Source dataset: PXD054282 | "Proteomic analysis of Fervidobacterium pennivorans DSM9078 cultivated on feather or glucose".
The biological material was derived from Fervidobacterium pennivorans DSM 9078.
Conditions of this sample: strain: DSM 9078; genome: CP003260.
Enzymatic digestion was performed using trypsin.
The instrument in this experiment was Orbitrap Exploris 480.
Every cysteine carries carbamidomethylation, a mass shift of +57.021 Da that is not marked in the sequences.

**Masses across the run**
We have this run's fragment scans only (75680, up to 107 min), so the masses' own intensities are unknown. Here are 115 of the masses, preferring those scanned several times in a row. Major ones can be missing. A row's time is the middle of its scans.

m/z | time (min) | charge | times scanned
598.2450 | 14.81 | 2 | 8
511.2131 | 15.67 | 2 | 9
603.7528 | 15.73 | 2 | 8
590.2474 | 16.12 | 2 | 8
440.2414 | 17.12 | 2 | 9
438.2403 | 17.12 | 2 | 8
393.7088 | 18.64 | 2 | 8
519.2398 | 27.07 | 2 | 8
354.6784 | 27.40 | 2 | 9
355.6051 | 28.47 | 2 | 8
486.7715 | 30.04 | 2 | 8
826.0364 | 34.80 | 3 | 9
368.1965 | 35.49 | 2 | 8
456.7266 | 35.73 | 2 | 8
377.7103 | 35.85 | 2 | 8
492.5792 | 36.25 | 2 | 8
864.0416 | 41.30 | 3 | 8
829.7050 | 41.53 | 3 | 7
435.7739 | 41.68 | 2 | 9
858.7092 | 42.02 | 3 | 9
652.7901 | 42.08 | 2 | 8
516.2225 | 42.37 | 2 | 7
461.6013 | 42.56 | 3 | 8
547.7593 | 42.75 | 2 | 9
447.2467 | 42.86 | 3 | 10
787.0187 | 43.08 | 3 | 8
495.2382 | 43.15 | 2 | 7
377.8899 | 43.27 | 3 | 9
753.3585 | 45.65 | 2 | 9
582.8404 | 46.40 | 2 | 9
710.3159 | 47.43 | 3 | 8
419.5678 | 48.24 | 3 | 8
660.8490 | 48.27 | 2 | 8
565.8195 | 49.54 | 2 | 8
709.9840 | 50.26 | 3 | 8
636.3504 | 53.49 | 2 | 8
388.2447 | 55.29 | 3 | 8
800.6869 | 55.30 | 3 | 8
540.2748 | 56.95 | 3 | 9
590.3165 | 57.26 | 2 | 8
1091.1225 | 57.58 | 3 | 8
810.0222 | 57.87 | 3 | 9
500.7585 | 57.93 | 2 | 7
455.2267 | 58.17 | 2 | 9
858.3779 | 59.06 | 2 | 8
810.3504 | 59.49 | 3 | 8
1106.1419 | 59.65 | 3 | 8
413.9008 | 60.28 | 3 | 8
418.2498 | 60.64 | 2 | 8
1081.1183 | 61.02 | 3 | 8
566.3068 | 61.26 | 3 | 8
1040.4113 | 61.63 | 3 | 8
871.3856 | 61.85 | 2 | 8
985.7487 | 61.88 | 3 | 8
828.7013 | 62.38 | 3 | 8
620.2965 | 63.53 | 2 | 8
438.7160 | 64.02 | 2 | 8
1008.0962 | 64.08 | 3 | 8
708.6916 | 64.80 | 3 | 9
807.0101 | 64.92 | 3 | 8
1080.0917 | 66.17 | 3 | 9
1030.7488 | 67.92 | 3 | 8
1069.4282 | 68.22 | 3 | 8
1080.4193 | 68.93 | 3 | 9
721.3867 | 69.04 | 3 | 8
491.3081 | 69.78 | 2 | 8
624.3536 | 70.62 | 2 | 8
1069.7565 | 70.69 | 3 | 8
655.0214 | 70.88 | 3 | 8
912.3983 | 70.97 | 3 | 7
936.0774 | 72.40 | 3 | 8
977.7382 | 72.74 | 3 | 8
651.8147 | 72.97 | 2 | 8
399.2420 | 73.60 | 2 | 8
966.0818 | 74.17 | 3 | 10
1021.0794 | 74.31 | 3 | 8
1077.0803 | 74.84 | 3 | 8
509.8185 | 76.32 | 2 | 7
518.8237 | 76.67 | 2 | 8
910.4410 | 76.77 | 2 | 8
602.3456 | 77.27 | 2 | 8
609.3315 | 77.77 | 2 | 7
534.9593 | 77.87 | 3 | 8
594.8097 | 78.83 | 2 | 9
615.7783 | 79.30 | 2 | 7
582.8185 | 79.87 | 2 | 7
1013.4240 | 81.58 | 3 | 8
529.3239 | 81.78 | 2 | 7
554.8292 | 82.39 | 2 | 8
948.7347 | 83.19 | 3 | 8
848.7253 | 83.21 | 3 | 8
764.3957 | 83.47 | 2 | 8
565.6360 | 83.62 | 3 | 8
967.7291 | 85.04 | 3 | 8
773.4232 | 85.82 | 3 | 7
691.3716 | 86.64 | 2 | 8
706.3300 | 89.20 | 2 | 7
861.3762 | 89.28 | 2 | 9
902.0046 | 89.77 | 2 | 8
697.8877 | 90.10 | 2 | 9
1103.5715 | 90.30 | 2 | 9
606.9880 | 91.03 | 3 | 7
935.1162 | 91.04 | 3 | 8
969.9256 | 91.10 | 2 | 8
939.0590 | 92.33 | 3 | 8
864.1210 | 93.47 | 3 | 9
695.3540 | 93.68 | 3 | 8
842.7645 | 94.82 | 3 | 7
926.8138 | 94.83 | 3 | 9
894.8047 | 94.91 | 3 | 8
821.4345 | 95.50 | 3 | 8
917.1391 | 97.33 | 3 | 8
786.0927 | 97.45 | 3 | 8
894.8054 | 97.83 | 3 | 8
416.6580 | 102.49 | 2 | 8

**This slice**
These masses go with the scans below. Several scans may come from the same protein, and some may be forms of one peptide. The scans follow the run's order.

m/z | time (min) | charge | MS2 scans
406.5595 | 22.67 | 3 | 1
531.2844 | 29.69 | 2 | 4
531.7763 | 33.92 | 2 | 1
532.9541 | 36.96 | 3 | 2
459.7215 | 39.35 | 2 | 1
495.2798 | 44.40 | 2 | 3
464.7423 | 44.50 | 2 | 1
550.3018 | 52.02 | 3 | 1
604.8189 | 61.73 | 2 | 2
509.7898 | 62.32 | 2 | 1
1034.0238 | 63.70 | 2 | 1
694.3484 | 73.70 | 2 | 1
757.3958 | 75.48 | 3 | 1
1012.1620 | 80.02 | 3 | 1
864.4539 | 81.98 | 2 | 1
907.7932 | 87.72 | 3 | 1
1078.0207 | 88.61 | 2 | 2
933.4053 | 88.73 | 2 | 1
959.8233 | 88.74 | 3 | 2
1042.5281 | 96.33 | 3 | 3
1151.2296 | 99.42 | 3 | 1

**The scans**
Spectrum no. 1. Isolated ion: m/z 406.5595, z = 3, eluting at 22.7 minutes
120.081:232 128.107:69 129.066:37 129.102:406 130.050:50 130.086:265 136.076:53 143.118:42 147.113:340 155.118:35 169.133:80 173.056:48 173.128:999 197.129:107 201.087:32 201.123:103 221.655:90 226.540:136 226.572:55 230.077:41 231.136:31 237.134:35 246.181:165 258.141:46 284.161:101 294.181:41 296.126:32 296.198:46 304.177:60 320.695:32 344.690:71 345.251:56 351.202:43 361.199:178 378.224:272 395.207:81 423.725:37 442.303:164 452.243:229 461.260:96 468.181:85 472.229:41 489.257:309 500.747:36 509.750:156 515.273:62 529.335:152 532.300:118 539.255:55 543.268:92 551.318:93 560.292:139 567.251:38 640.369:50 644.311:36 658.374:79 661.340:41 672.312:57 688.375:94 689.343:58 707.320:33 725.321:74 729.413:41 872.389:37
Peak annotations:
mz,ion
147.113,y1
246.181,y2
345.251,y3
173.128,y3 2+
442.303,y4
221.655,y4 2+
529.335,y5
658.374,y6
729.413,y7
304.177,b2
361.199,b3
489.257,b4
560.292,b5
689.343,b6
129.102,y1-H2O
130.086,y1-NH3
640.369,y6-H2O
472.229,b4-NH3
543.268,b5-NH3
672.312,b6-NH3
461.260,a4
532.300,a5
661.340,a6
169.133,int. PV-CO
197.129,int. PV
201.087,int. AE
284.161,int. SPV
296.198,int. PVV
120.081,immonium F
Proposed sequence: RFGQAESPVVK
Conf.: 99%

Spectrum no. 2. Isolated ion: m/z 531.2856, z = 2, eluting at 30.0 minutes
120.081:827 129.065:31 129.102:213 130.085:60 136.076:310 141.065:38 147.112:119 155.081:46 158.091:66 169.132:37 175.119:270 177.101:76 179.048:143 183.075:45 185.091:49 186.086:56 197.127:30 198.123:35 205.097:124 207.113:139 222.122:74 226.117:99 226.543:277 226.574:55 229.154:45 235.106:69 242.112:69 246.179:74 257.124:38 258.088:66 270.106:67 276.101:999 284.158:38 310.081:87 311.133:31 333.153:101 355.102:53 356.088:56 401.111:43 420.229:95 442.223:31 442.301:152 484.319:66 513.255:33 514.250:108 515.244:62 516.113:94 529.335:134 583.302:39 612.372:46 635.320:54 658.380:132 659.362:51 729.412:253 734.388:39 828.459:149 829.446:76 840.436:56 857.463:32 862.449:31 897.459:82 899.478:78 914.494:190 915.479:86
Against scan 1, the neutral mass is about 156.10 Da lighter. Recurring here: scan 1's y1, y2, y4, y5, y6 and y7. Shifted by that mass: scan 1's b3 to 205.097 (b2 here), b4 to 333.153 (b3 here).
Peak annotations:
mz,ion
147.112,y1
246.179,y2
442.301,y4
529.335,y5
658.380,y6
729.412,y7
857.463,y8
914.494,y9
205.097,b2
333.153,b3
129.102,y1-H2O
130.085,y1-NH3
229.154,y2-NH3
840.436,y8-NH3
420.229,y8-H2O 2+
897.459,b9-H2O
177.101,a2
257.124,int. GQA
284.158,int. SPV
120.081,immonium F
Proposed sequence: FGQAESPVVK
Conf.: 99%

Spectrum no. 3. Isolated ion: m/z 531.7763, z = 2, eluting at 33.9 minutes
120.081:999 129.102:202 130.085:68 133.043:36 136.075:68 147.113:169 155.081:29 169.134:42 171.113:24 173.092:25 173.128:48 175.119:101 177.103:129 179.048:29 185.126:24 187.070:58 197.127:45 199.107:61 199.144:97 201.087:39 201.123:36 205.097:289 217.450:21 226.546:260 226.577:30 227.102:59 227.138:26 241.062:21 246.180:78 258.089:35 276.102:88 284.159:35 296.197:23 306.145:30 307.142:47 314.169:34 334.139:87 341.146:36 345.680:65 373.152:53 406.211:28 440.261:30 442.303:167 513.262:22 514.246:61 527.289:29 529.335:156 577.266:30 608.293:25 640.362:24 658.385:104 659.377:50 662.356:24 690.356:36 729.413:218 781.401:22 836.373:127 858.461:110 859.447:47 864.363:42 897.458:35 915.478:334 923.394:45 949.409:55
Against scan 2, this peptide measures about 0.98 Da heavier. The peaks in common include scan 2's b2, y1, y2, y4, y5, y6 and y7. Shifted by that mass: scan 2's b3 to 334.139, y8 to 858.461, y9 to 915.478.
Peak annotations:
mz,ion
147.113,y1
246.180,y2
442.303,y4
529.335,y5
658.385,y6
729.413,y7
858.461,y8
915.478,y9
205.097,b2
334.139,b3
129.102,y1-H2O
130.085,y1-NH3
640.362,y6-H2O
897.458,y9-H2O
177.103,a2
306.145,a3
169.134,int. PV-CO
173.092,int. Q[+0.9840]A-CO
187.070,int. GQ[+0.9840]
197.127,int. PV
199.144,int. VV
201.087,int. Q[+0.9840]A
284.159,int. SPV
296.197,int. PVV
120.081,immonium F
Proposed sequence: FGQ[+0.9840]AESPVVK
Conf.: 99%

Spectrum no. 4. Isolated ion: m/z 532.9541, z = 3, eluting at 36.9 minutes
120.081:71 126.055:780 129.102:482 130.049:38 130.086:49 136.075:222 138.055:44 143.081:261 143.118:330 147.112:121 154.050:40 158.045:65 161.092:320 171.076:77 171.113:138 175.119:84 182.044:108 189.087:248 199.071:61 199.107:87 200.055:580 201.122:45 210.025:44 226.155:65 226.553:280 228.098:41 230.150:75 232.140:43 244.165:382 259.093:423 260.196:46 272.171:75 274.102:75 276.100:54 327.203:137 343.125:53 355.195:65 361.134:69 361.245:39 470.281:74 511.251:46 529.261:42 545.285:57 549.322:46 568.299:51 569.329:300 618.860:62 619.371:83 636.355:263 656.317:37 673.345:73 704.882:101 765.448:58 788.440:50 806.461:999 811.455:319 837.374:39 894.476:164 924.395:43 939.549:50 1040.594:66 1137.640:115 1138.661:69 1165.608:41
Peak annotations:
mz,ion
147.112,y1
244.165,y2
811.455,y7
939.549,y8
470.281,y8 2+
1040.594,y9
1137.640,y10
569.329,y10 2+
618.860,y11 2+
704.882,y13 2+
189.087,b2
361.134,b4
129.102,y1-H2O
130.086,y1-NH3
226.155,y2-H2O
355.195,y3-H2O
171.076,b2-H2O
228.098,b3-H2O
343.125,b4-H2O
161.092,a2
274.102,int. TGD
327.203,int. PTK
568.299,int. PELVE
Proposed sequence: STGDVPTKPELVEPK
Conf.: 99%

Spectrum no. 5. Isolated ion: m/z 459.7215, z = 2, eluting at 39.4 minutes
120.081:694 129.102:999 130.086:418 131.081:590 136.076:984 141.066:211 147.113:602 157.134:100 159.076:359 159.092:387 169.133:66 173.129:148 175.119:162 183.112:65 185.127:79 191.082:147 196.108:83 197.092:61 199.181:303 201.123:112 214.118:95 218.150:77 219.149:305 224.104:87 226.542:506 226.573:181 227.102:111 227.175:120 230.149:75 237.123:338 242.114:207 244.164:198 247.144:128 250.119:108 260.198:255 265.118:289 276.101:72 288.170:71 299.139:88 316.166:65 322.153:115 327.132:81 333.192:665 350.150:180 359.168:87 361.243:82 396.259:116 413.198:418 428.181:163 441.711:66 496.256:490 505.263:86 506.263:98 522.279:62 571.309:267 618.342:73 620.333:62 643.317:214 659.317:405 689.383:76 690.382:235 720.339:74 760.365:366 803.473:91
Peak annotations:
mz,ion
147.113,y1
333.192,y2
496.256,y3
659.317,y4
760.365,y5
159.076,b2
129.102,y1-H2O
130.086,y1-NH3
316.166,y2-NH3
141.066,b2-H2O
242.114,b3-H2O
131.081,a2
428.181,int. TYY
136.076,immonium Y
159.092,immonium W
Proposed sequence: GTTYYWK
Conf.: 99%

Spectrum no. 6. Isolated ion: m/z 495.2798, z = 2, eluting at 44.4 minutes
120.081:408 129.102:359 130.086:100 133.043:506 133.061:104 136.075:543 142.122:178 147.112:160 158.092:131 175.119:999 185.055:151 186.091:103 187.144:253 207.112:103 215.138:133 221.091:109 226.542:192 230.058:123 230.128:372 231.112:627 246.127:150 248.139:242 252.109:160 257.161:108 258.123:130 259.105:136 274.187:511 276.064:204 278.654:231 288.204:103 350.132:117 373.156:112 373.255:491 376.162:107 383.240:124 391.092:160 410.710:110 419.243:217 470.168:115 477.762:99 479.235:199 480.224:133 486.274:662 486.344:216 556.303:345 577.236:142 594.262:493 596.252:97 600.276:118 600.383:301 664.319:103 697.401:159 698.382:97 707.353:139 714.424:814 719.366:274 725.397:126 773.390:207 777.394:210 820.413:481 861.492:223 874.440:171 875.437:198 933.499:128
Peak annotations:
mz,ion
175.119,y1
274.187,y2
373.255,y3
486.344,y4
600.383,y5
714.424,y6
861.492,y7
158.092,y1-NH3
257.161,y2-NH3
697.401,y6-NH3
258.123,b2-H2O
259.105,b2-NH3
600.276,b5-NH3
248.139,a2
486.274,p-H2O 2+
376.162,int. FNN
120.081,immonium F
Proposed sequence: QFNNLVVR
Conf.: 99%

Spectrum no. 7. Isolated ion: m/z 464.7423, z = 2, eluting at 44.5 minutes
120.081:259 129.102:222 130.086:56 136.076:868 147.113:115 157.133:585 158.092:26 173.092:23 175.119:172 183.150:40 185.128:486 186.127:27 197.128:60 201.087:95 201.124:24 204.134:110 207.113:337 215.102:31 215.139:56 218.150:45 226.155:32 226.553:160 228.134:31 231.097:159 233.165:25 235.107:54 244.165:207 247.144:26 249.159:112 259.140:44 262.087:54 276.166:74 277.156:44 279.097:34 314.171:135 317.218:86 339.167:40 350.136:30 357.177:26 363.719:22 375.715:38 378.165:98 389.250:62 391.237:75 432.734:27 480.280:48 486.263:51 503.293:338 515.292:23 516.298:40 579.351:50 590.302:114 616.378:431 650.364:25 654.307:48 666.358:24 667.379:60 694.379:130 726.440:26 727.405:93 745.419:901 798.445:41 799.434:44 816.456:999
Peak annotations:
mz,ion
147.113,y1
204.134,y2
317.218,y3
480.280,y4
579.351,y5
694.379,y6
235.107,b2
350.136,b3
129.102,y1-H2O
130.086,y1-NH3
207.113,a2
378.165,int. YDV
136.076,immonium Y
Proposed sequence: AYDVYLGK
Conf.: 90%

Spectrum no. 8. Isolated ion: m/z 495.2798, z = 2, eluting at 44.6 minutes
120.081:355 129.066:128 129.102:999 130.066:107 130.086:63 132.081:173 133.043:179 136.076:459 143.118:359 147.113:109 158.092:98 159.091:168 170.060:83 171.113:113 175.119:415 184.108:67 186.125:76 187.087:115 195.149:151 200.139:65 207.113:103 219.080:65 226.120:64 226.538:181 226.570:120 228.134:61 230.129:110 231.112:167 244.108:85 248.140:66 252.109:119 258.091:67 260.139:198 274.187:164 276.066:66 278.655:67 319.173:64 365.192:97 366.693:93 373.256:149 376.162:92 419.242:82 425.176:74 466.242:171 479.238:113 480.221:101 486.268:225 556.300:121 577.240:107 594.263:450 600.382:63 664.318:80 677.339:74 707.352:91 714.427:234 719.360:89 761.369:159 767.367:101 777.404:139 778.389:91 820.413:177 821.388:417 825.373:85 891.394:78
The same precursor as scan 6 and at about the same time. Shared peaks include that scan's y1, y2, y3, y5 and y6.
Peak annotations:
mz,ion
175.119,y1
274.187,y2
373.256,y3
600.382,y5
714.427,y6
158.092,y1-NH3
248.140,a2
120.081,immonium F
Proposed sequence: QFNNLVVR
Conf.: 80%

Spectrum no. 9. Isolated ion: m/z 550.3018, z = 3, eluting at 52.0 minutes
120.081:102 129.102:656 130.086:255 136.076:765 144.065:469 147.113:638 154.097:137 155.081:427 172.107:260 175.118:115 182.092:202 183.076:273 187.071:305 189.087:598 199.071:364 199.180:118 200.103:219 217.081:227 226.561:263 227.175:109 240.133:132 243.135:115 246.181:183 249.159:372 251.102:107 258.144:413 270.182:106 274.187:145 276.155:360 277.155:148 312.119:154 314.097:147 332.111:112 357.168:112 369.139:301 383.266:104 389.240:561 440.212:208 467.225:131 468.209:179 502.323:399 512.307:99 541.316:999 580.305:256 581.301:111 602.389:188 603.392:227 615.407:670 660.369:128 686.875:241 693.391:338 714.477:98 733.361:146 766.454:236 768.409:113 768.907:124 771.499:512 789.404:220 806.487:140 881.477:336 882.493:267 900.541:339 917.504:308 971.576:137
Peak annotations:
mz,ion
175.118,y1
274.187,y2
660.369,y6
789.404,y7
917.504,y8
686.875,y12 2+
768.409,y13 2+
277.155,b2
243.135,y4-NH3 2+
249.159,a2
136.076,immonium Y
768.907,y13 2+ iso1
Proposed sequence: LYLENVKESAVEVR
Conf.: 90%

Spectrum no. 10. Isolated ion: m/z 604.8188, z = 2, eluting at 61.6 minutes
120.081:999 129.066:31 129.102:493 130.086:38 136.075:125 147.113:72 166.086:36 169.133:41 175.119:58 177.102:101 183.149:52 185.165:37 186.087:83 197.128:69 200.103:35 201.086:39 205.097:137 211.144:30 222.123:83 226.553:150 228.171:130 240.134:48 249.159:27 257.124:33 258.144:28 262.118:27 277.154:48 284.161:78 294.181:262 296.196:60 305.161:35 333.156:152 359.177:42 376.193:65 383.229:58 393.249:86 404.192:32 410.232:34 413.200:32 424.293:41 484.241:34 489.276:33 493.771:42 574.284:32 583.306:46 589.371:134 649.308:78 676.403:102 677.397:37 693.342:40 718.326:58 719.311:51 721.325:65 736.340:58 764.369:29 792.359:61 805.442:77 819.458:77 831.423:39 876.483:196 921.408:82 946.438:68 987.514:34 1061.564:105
Compared with scan 2, this peptide measures about 147.07 Da heavier. Shared peaks include scan 2's b2 and b3. Shifted by that mass: scan 2's y1 to 294.181 (y2 here), y2 to 393.249 (y3 here), y4 to 589.371 (y5 here), y5 to 676.403 (y6 here), y6 to 805.442 (y7 here).
Peak annotations:
mz,ion
166.086,y1
294.181,y2
393.249,y3
589.371,y5
676.403,y6
805.442,y7
876.483,y8
1061.564,y10
205.097,b2
333.156,b3
404.192,b4
277.154,y2-NH3
987.514,y9-NH3
493.771,y9-H2O 2+
177.102,a2
305.161,a3
169.133,int. PV-CO
186.087,int. GQ
197.128,int. PV
200.103,int. QA
201.086,int. AE
228.171,int. VK
257.124,int. GQA
284.161,int. SPV
296.196,int. PVV
383.229,int. SPVV
413.200,int. ESPV
424.293,int. PVVK
120.081,immonium F
Proposed sequence: FGQAESPVVKF
Conf.: 99%

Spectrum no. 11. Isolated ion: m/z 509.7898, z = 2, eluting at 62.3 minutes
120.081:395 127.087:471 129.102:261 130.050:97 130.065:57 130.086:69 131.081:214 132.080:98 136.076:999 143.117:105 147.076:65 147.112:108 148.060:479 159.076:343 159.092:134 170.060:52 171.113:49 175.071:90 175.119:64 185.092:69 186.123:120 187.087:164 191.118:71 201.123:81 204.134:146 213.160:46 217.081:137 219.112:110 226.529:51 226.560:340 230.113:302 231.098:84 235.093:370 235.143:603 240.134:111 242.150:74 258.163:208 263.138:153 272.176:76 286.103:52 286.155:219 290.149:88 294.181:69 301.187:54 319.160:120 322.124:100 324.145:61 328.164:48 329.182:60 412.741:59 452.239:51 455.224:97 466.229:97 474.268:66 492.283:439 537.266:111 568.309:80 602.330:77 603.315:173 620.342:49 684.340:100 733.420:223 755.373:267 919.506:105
Peak annotations:
mz,ion
147.112,y1
294.181,y2
492.283,y4
620.342,y5
733.420,y6
919.506,y7
286.155,b2
129.102,y1-H2O
130.086,y1-NH3
474.268,y4-H2O
602.330,y5-H2O
603.315,y5-NH3
258.163,a2
120.081,immonium F
159.092,immonium W
Proposed sequence: VWIQPTFK
Conf.: 99%
Probable co-eluting peptide: YVAFAFDGK, charge 2, m/z 509.26; its peaks: y2 204.134, b2 263.138, y3 319.160, y4 466.229, y5 537.266, y6 684.340, y7 755.373

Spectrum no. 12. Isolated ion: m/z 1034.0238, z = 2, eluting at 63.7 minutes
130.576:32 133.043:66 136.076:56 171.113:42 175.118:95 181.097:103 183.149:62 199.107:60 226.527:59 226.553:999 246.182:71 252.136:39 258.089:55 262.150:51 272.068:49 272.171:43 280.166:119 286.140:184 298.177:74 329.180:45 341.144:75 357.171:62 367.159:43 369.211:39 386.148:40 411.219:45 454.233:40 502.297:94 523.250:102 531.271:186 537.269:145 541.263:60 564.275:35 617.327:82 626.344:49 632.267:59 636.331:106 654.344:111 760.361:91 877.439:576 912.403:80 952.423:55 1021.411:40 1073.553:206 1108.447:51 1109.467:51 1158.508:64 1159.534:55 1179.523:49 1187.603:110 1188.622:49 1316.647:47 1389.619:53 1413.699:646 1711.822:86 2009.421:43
Peak annotations:
mz,ion
246.182,y2
502.297,y5
617.327,y6
877.439,y8
1073.553,y10
1187.603,y11
1316.647,y12
1413.699,y13
171.113,b2
286.140,b3
454.233,b5
654.344,b7
537.269,b6-H2O
636.331,b7-H2O
181.097,int. PT-H2O
199.107,int. PT
280.166,int. PTV-H2O
298.177,int. PTV
341.144,int. PEN
369.211,int. APTV
632.267,int. PYDGAQ
136.076,immonium Y
Proposed sequence: IGDAPTVPENPVPYDGAQKV
Conf.: 99%

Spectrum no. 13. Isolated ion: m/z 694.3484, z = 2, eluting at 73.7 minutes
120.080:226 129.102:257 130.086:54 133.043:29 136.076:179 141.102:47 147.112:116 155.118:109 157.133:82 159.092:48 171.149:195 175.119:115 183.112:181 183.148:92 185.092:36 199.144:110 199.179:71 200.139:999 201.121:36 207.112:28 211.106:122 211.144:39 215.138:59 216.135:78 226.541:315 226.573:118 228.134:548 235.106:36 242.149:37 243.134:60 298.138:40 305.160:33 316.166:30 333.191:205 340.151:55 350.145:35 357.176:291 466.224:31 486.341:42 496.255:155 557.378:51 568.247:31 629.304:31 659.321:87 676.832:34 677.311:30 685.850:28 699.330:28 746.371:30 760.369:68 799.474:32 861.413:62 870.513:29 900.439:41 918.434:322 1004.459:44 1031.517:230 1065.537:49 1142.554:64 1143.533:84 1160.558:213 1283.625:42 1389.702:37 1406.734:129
Relative to scan 5, the neutral mass is about 469.25 Da heavier. The peaks in common include scan 5's y1, y2, y3, y4 and y5.
Peak annotations:
mz,ion
147.112,y1
333.191,y2
496.255,y3
659.321,y4
760.369,y5
861.413,y6
918.434,y7
1031.517,y8
1160.558,y9
228.134,b2
357.176,b3
129.102,y1-H2O
130.086,y1-NH3
316.166,y2-NH3
1142.554,y9-H2O
1143.533,y9-NH3
211.106,b2-NH3
340.151,b3-NH3
200.139,a2
215.138,int. LE-CO
243.134,int. LE
136.076,immonium Y
159.092,immonium W
Proposed sequence: NLELGTTYYWK
Conf.: 99%

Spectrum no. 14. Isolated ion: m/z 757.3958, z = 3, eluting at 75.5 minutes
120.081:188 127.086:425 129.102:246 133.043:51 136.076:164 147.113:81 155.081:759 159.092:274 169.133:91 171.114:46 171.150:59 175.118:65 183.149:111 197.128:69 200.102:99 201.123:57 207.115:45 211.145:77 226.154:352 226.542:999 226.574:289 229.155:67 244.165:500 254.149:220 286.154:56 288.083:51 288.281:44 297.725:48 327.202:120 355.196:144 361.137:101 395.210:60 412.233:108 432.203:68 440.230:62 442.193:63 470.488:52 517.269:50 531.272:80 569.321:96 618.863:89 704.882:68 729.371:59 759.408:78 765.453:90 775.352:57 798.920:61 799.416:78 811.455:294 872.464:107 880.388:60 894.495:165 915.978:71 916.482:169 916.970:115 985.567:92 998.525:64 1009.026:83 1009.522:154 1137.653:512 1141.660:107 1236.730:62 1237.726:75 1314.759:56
Compared with scan 4, the neutral mass is about 673.33 Da heavier. Shared peaks include scan 4's y1, y2, y7, y10, y11 2+ and y13 2+.
Peak annotations:
mz,ion
147.113,y1
244.165,y2
811.455,y7
1137.653,y10
1236.730,y11
618.863,y11 2+
704.882,y13 2+
798.920,y15 2+
872.464,y16 2+
915.978,y17 2+
1009.026,y18 2+
155.081,b2
254.149,b3
440.230,b4
129.102,y1-H2O
355.196,y3-H2O
127.086,a2
226.154,a3
412.233,a4
169.133,int. PV-CO
197.128,int. PV
286.154,int. VW
327.202,int. PTK
361.137,int. STGD
120.081,immonium F
159.092,immonium W
799.416,y15 2+ iso1
1009.522,y18 2+ iso1
1237.726,y11 iso1
Proposed sequence: GPVWSFSTGDVPTKPELVEPK
Conf.: 99%

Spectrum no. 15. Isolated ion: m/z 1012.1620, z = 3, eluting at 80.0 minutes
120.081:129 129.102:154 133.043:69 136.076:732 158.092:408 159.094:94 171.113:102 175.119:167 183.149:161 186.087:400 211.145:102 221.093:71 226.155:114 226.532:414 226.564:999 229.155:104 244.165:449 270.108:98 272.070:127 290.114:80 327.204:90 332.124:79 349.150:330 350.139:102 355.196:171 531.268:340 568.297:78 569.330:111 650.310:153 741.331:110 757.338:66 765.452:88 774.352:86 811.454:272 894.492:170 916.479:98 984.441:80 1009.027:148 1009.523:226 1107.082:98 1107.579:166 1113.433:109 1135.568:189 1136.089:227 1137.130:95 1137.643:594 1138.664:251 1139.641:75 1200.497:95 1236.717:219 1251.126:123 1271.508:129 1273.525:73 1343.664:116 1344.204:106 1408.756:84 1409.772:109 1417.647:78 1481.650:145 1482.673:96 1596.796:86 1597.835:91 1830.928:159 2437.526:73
Against scan 14, the neutral mass is about 764.30 Da heavier. The peaks in common include that scan's y2, y7, y10, y11 and y18 2+.
Peak annotations:
mz,ion
244.165,y2
811.454,y7
1137.643,y10
569.330,y10 2+
1236.717,y11
1408.756,y13
1830.928,y17
1009.027,y18 2+
1107.082,y20 2+
1135.568,y21 2+
1343.664,y25 2+
186.087,b2
349.150,b3
129.102,y1-H2O
226.155,y2-H2O
355.196,y3-H2O
332.124,b3-NH3
1273.525,b12-H2O
158.092,a2
221.093,int. YG
327.204,int. PTK
568.297,int. PELVE
120.081,immonium F
136.076,immonium Y
159.094,immonium W
1009.523,y18 2+ iso1
1107.579,y20 2+ iso1
1409.772,y13 iso1
Proposed sequence: NAYGETEGPVWSFSTGDVPTKPELVEPK
Conf.: 90%

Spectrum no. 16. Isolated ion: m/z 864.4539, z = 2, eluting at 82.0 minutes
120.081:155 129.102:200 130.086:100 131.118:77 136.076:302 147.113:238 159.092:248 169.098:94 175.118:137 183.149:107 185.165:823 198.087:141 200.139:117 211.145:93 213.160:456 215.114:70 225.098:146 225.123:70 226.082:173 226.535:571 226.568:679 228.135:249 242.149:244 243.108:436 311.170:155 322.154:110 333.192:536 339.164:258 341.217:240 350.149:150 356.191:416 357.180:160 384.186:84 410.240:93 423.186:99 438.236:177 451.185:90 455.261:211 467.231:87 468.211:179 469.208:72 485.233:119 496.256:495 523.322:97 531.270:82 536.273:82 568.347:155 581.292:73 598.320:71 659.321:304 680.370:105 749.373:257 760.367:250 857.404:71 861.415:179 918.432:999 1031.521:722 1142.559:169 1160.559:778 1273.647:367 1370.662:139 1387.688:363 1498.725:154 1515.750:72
Relative to scan 13, this peptide measures about 340.21 Da heavier. Recurring here: scan 13's y2, y3, y4, y5, y6, y7, y8 and y9. Moved by the same mass: that scan's b2 to 568.347 (b5 here).
Peak annotations:
mz,ion
147.113,y1
333.192,y2
496.256,y3
659.321,y4
760.367,y5
861.415,y6
918.432,y7
1031.521,y8
1160.559,y9
1273.647,y10
1387.688,y11
1515.750,y12
213.160,b2
341.217,b3
455.261,b4
568.347,b5
129.102,y1-H2O
130.086,y1-NH3
1142.559,y9-H2O
1370.662,y11-NH3
1498.725,y12-NH3
749.373,y12-H2O 2+
438.236,b4-NH3
185.165,a2
200.139,int. NL-CO
215.114,int. QN-CO
228.135,int. NL
242.149,int. LQ
243.108,int. QN
322.154,int. YW-CO
339.164,int. NLE-H2O
350.149,int. YW
356.191,int. LQN
357.180,int. NLE
423.186,int. GTTY
485.233,int. QNLE
136.076,immonium Y
159.092,immonium W
Proposed sequence: VLQNLELGTTYYWK
Conf.: 99%

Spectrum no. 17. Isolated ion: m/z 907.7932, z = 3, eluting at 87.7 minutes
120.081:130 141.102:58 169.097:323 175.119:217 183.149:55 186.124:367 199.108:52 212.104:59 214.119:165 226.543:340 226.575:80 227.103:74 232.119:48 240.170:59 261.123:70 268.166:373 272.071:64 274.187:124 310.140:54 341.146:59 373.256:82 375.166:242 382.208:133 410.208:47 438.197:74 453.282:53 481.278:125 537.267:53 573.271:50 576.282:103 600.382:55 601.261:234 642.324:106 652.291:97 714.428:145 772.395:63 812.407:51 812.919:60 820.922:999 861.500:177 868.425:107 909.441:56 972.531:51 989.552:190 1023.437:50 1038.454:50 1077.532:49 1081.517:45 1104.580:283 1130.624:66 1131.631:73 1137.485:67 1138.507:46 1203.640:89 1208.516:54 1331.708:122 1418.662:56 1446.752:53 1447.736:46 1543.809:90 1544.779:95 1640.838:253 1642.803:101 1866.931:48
Relative to scan 6, this peptide measures about 1731.81 Da heavier. Recurring here: that scan's y1, y2, y3, y5, y6 and y7.
Peak annotations:
mz,ion
175.119,y1
274.187,y2
373.256,y3
600.382,y5
714.428,y6
861.500,y7
989.552,y8
1104.580,y9
1203.640,y10
1331.708,y12
772.395,y14 2+
1640.838,y15
820.922,y15 2+
1866.931,y17
214.119,b2
382.208,b4
481.278,b5
972.531,y8-NH3
812.407,y15-NH3 2+
186.124,a2
453.282,a5
141.102,int. PA-CO
169.097,int. PA
199.108,int. PE-CO
212.104,int. NP
227.103,int. PE
261.123,int. PY
268.166,int. VPA
310.140,int. PPD
341.146,int. NPE
375.166,int. PYN
438.197,int. NPEP
537.267,int. PPDGAV
601.261,int. PYNPE
642.324,int. PAVPYN
120.081,immonium F
Proposed sequence: NVPAVPYNPEPPDGAVDQFNNLVVR
Conf.: 99%

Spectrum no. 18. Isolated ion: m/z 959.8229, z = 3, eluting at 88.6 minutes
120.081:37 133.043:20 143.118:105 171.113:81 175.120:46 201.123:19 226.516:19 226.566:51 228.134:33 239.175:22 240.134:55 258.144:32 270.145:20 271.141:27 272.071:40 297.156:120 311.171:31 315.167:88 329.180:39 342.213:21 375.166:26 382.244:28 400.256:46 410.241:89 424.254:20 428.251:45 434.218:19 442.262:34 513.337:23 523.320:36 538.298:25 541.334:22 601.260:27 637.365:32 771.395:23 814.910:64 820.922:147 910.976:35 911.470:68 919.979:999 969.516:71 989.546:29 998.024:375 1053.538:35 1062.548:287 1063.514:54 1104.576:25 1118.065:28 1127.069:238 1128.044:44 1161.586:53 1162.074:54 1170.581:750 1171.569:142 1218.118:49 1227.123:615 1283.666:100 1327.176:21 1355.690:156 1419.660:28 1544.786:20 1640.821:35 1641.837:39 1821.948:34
Relative to scan 17, the neutral mass is about 156.09 Da heavier. Shared peaks include scan 17's y1, y8, y9, y15 and y15 2+. Shifted by that mass: that scan's b4 to 538.298 (b6 here), b5 to 637.365 (b7 here).
Peak annotations:
mz,ion
175.120,y1
989.546,y8
1104.576,y9
1640.821,y15
820.922,y15 2+
1170.581,y21 2+
271.141,b3
538.298,b6
637.365,b7
1063.514,y19-H2O 2+
1161.586,y21-H2O 2+
1162.074,y21-NH3 2+
228.134,int. GAV
311.171,int. NVP
375.166,int. PYN
601.260,int. PYNPE
120.081,immonium F
1641.837,y15 iso1
Proposed sequence: VGNVPAVPYNPEPPDGAVDQFNNLVVR
Conf.: 60%

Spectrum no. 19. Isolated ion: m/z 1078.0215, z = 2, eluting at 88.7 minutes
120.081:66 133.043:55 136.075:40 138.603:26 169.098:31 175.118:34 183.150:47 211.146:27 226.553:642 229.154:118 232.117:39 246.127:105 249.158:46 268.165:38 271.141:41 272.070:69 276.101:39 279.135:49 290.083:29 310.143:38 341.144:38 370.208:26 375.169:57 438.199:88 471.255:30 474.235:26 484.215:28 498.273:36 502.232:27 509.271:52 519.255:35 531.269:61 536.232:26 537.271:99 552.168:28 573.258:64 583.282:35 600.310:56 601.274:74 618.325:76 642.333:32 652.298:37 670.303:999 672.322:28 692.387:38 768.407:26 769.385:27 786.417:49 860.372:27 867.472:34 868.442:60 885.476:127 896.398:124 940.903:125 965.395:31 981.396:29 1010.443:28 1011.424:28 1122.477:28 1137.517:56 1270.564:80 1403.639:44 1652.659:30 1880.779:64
Peak annotations:
mz,ion
573.258,y6
670.303,y7
896.398,y9
1010.443,y10
1270.564,y12
519.255,b5
618.325,b6
786.417,b8
885.476,b9
652.298,y7-H2O
502.232,b5-NH3
600.310,b6-H2O
768.407,b8-H2O
769.385,b8-NH3
867.472,b9-H2O
868.442,b9-NH3
169.098,int. PA
268.165,int. VPA
271.141,int. VGN
341.144,int. NPE
370.208,int. VGNV
375.169,int. PYN
438.199,int. NPEP
474.235,int. VPYN
536.232,int. PEPPD
537.271,int. PPDGAV
120.081,immonium F
136.075,immonium Y
Proposed sequence: FTVGNVPAVPYNPEPPDGAVD
Conf.: 90%

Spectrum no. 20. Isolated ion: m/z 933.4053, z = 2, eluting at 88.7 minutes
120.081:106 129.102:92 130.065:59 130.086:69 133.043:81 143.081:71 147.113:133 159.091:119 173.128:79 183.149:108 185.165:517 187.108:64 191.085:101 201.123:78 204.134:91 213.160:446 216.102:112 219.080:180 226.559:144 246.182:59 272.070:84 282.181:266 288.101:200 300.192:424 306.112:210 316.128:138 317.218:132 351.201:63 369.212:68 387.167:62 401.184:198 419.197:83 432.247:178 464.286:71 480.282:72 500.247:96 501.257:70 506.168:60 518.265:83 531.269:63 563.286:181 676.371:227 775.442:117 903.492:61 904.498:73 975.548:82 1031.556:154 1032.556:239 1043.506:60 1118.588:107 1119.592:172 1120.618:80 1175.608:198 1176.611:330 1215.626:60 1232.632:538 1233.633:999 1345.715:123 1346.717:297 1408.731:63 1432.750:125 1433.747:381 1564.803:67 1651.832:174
Compared with scan 7, the neutral mass is about 937.33 Da heavier. Shared peaks include scan 7's y1, y2, y3 and y4.
Peak annotations:
mz,ion
147.113,y1
204.134,y2
317.218,y3
480.282,y4
1043.506,y9
316.128,b2
129.102,y1-H2O
130.086,y1-NH3
187.108,y2-NH3
300.192,y3-NH3
676.371,y6-H2O
120.081,immonium F
133.043,immonium C(cam)
159.091,immonium W
Proposed sequence: WEFECADAYDVYLGK
Conf.: 90%

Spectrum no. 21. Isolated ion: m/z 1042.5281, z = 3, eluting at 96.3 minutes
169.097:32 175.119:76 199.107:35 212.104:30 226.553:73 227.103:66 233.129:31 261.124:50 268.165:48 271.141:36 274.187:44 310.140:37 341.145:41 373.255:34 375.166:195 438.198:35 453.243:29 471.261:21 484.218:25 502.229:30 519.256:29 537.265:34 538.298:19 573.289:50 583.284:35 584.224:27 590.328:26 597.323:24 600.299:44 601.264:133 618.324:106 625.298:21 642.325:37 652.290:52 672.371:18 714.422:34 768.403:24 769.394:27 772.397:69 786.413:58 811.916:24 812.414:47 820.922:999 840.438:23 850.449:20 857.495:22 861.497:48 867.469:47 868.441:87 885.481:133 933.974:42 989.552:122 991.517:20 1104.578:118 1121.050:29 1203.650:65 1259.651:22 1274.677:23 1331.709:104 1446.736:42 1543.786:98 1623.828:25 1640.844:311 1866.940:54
Compared with scan 17, the neutral mass is about 404.20 Da heavier. Shared peaks include scan 17's y8, y9, y10, y12, y14 2+, y15, y15 2+ and y17. Shifted by that mass: that scan's b2 to 618.324 (b6 here), b4 to 786.413 (b8 here), b5 to 885.481 (b9 here).
Peak annotations:
mz,ion
175.119,y1
274.187,y2
373.255,y3
714.422,y6
861.497,y7
989.552,y8
1104.578,y9
1203.650,y10
1274.677,y11
1331.709,y12
1446.736,y13
1543.786,y14
772.397,y14 2+
1640.844,y15
820.922,y15 2+
1866.940,y17
933.974,y17 2+
1121.050,y20 2+
519.256,b5
618.324,b6
786.413,b8
885.481,b9
1259.651,b12
1623.828,y15-NH3
811.916,y15-H2O 2+
812.414,y15-NH3 2+
502.229,b5-NH3
768.403,b8-H2O
769.394,b8-NH3
867.469,b9-H2O
590.328,a6
169.097,int. PA
199.107,int. PE-CO
212.104,int. NP
227.103,int. PE
233.129,int. PY-CO
261.124,int. PY
268.165,int. VPA
271.141,int. VGN
310.140,int. PPD
341.145,int. NPE
375.166,int. PYN
438.198,int. NPEP
537.265,int. PPDGAV
601.264,int. PYNPE
642.325,int. PAVPYN
Proposed sequence: FTVGNVPAVPYNPEPPDGAVDQFNNLVVR
Conf.: 99%

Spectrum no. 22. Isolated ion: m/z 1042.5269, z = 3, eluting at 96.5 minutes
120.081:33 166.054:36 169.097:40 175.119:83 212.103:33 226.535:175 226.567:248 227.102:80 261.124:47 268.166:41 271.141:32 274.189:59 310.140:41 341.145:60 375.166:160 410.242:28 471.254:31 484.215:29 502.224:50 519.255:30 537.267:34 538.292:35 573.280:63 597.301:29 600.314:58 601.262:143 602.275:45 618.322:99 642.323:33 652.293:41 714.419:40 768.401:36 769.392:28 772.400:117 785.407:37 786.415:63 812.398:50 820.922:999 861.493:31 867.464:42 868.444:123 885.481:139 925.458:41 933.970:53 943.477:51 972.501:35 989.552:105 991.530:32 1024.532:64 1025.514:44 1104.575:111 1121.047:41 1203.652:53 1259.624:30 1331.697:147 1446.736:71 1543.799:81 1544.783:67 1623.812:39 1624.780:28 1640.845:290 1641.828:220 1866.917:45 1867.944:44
Same precursor as scan 21 and at about the same time. The peaks in common include scan 21's y13, y14, y14 2+, y15, y15 2+, y17, y17 2+ and y20 2+.
Peak annotations:
mz,ion
175.119,y1
274.189,y2
714.419,y6
861.493,y7
989.552,y8
1104.575,y9
1203.652,y10
1331.697,y12
1446.736,y13
1543.799,y14
772.400,y14 2+
1640.845,y15
820.922,y15 2+
1866.917,y17
933.970,y17 2+
1121.047,y20 2+
519.255,b5
618.322,b6
786.415,b8
885.481,b9
1259.624,b12
1623.812,y15-NH3
812.398,y15-NH3 2+
925.458,y17-NH3 2+
502.224,b5-NH3
600.314,b6-H2O
768.401,b8-H2O
769.392,b8-NH3
867.464,b9-H2O
868.444,b9-NH3
169.097,int. PA
212.103,int. NP
227.102,int. PE
261.124,int. PY
268.166,int. VPA
271.141,int. VGN
310.140,int. PPD
341.145,int. NPE
375.166,int. PYN
537.267,int. PPDGAV
601.262,int. PYNPE
642.323,int. PAVPYN
120.081,immonium F
Proposed sequence: FTVGNVPAVPYNPEPPDGAVDQFNNLVVR
Conf.: 99%

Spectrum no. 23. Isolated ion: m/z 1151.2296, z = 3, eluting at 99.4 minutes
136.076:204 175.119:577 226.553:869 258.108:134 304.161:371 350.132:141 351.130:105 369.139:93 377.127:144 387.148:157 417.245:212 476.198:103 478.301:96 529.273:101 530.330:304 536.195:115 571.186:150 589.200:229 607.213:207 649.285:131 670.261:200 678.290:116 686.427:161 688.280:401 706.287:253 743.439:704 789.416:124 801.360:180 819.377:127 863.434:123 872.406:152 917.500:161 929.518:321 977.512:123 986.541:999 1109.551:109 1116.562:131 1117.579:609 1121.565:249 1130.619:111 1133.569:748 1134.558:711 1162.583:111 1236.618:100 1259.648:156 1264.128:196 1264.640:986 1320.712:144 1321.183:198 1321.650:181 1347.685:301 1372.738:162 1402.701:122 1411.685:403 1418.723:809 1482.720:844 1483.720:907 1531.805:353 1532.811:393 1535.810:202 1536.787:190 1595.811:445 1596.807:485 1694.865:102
Compared with scan 9, the neutral mass is about 1802.78 Da heavier. Recurring here: scan 9's y1, y7 and y8.
Peak annotations:
mz,ion
175.119,y1
789.416,y7
917.500,y8
1130.619,y10
1259.648,y11
1372.738,y12
1535.810,y13
1264.128,y22 2+
258.108,b3
536.195,b5
649.285,b6
1109.551,y19-H2O 2+
136.076,immonium Y
Proposed sequence: ADAYDLYLGFSEDTLELYLENVKESAVEVR
Conf.: 90%
Probable co-eluting peptide: ETSSSDVIAMFM[+15.9949]GWGGVLIER, charge 2, m/z 1151.05; its peaks: y2 304.161, y3 417.245, y4 530.330, b7 706.287, y7 743.439, b8 819.377, y8 929.518, y9 986.541, y10 1133.569, y12 1411.685, y13 1482.720, y14 1595.811, y15 1694.865

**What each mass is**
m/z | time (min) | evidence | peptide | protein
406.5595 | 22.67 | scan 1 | RFGQAESPVVK | Fibronectin type-III domain-containing protein (H9UEF3)
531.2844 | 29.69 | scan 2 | FGQAESPVVK | Fibronectin type-III domain-containing protein (H9UEF3)
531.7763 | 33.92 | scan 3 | FGQ[+0.9840]AESPVVK | Fibronectin type-III domain-containing protein (H9UEF3)
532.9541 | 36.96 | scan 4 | STGDVPTKPELVEPK | Fibronectin type-III domain-containing protein (H9UEF3)
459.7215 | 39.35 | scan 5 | GTTYYWK | Fibronectin type-III domain-containing protein (H9UEF3)
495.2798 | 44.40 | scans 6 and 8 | QFNNLVVR | Fibronectin type-III domain-containing protein (H9UEF3)
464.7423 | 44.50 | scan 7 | AYDVYLGK | Fibronectin type-III domain-containing protein (H9UEF3)
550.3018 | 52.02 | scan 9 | LYLENVKESAVEVR | Fibronectin type-III domain-containing protein (H9UEF3)
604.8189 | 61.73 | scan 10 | FGQAESPVVKF | Fibronectin type-III domain-containing protein (H9UEF3)
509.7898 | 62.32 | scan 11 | VWIQPTFK | Fibronectin type-III domain-containing protein (H9UEF3)
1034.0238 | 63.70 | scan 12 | IGDAPTVPENPVPYDGAQKV | Fibronectin type-III domain-containing protein (H9UEF3)
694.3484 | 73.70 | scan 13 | NLELGTTYYWK | Fibronectin type-III domain-containing protein (H9UEF3)
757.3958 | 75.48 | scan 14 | GPVWSFSTGDVPTKPELVEPK | Fibronectin type-III domain-containing protein (H9UEF3)
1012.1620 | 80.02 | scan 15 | NAYGETEGPVWSFSTGDVPTKPELVEPK | Fibronectin type-III domain-containing protein (H9UEF3)
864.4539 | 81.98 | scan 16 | VLQNLELGTTYYWK | Fibronectin type-III domain-containing protein (H9UEF3)
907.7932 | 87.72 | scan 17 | NVPAVPYNPEPPDGAVDQFNNLVVR | Fibronectin type-III domain-containing protein (H9UEF3)
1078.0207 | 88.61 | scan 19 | FTVGNVPAVPYNPEPPDGAVD | Fibronectin type-III domain-containing protein (H9UEF3)
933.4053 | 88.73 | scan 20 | WEFECADAYDVYLGK | Fibronectin type-III domain-containing protein (H9UEF3)
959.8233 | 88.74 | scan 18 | VGNVPAVPYNPEPPDGAVDQFNNLVVR (uncertain) | Fibronectin type-III domain-containing protein (H9UEF3), if the peptide is right
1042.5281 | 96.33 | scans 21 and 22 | FTVGNVPAVPYNPEPPDGAVDQFNNLVVR | Fibronectin type-III domain-containing protein (H9UEF3)
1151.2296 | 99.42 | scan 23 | ADAYDLYLGFSEDTLELYLENVKESAVEVR | Fibronectin type-III domain-containing protein (H9UEF3)

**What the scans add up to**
- Scans 1, 2, 3, 4, 5, 6, 7, 9, 10, 11, 12, 13, 14, 15, 16, 17, 19, 20, 21, 22 and 23: 19 peptides of Fibronectin type-III domain-containing protein (Ferpe_1845, H9UEF3). These scans cover residues 282-301, 358-385, 389-396, 488-502, 520-533, 539-578 and 584-613 of its 1131 residues. Scans 8 and 18 may belong here too.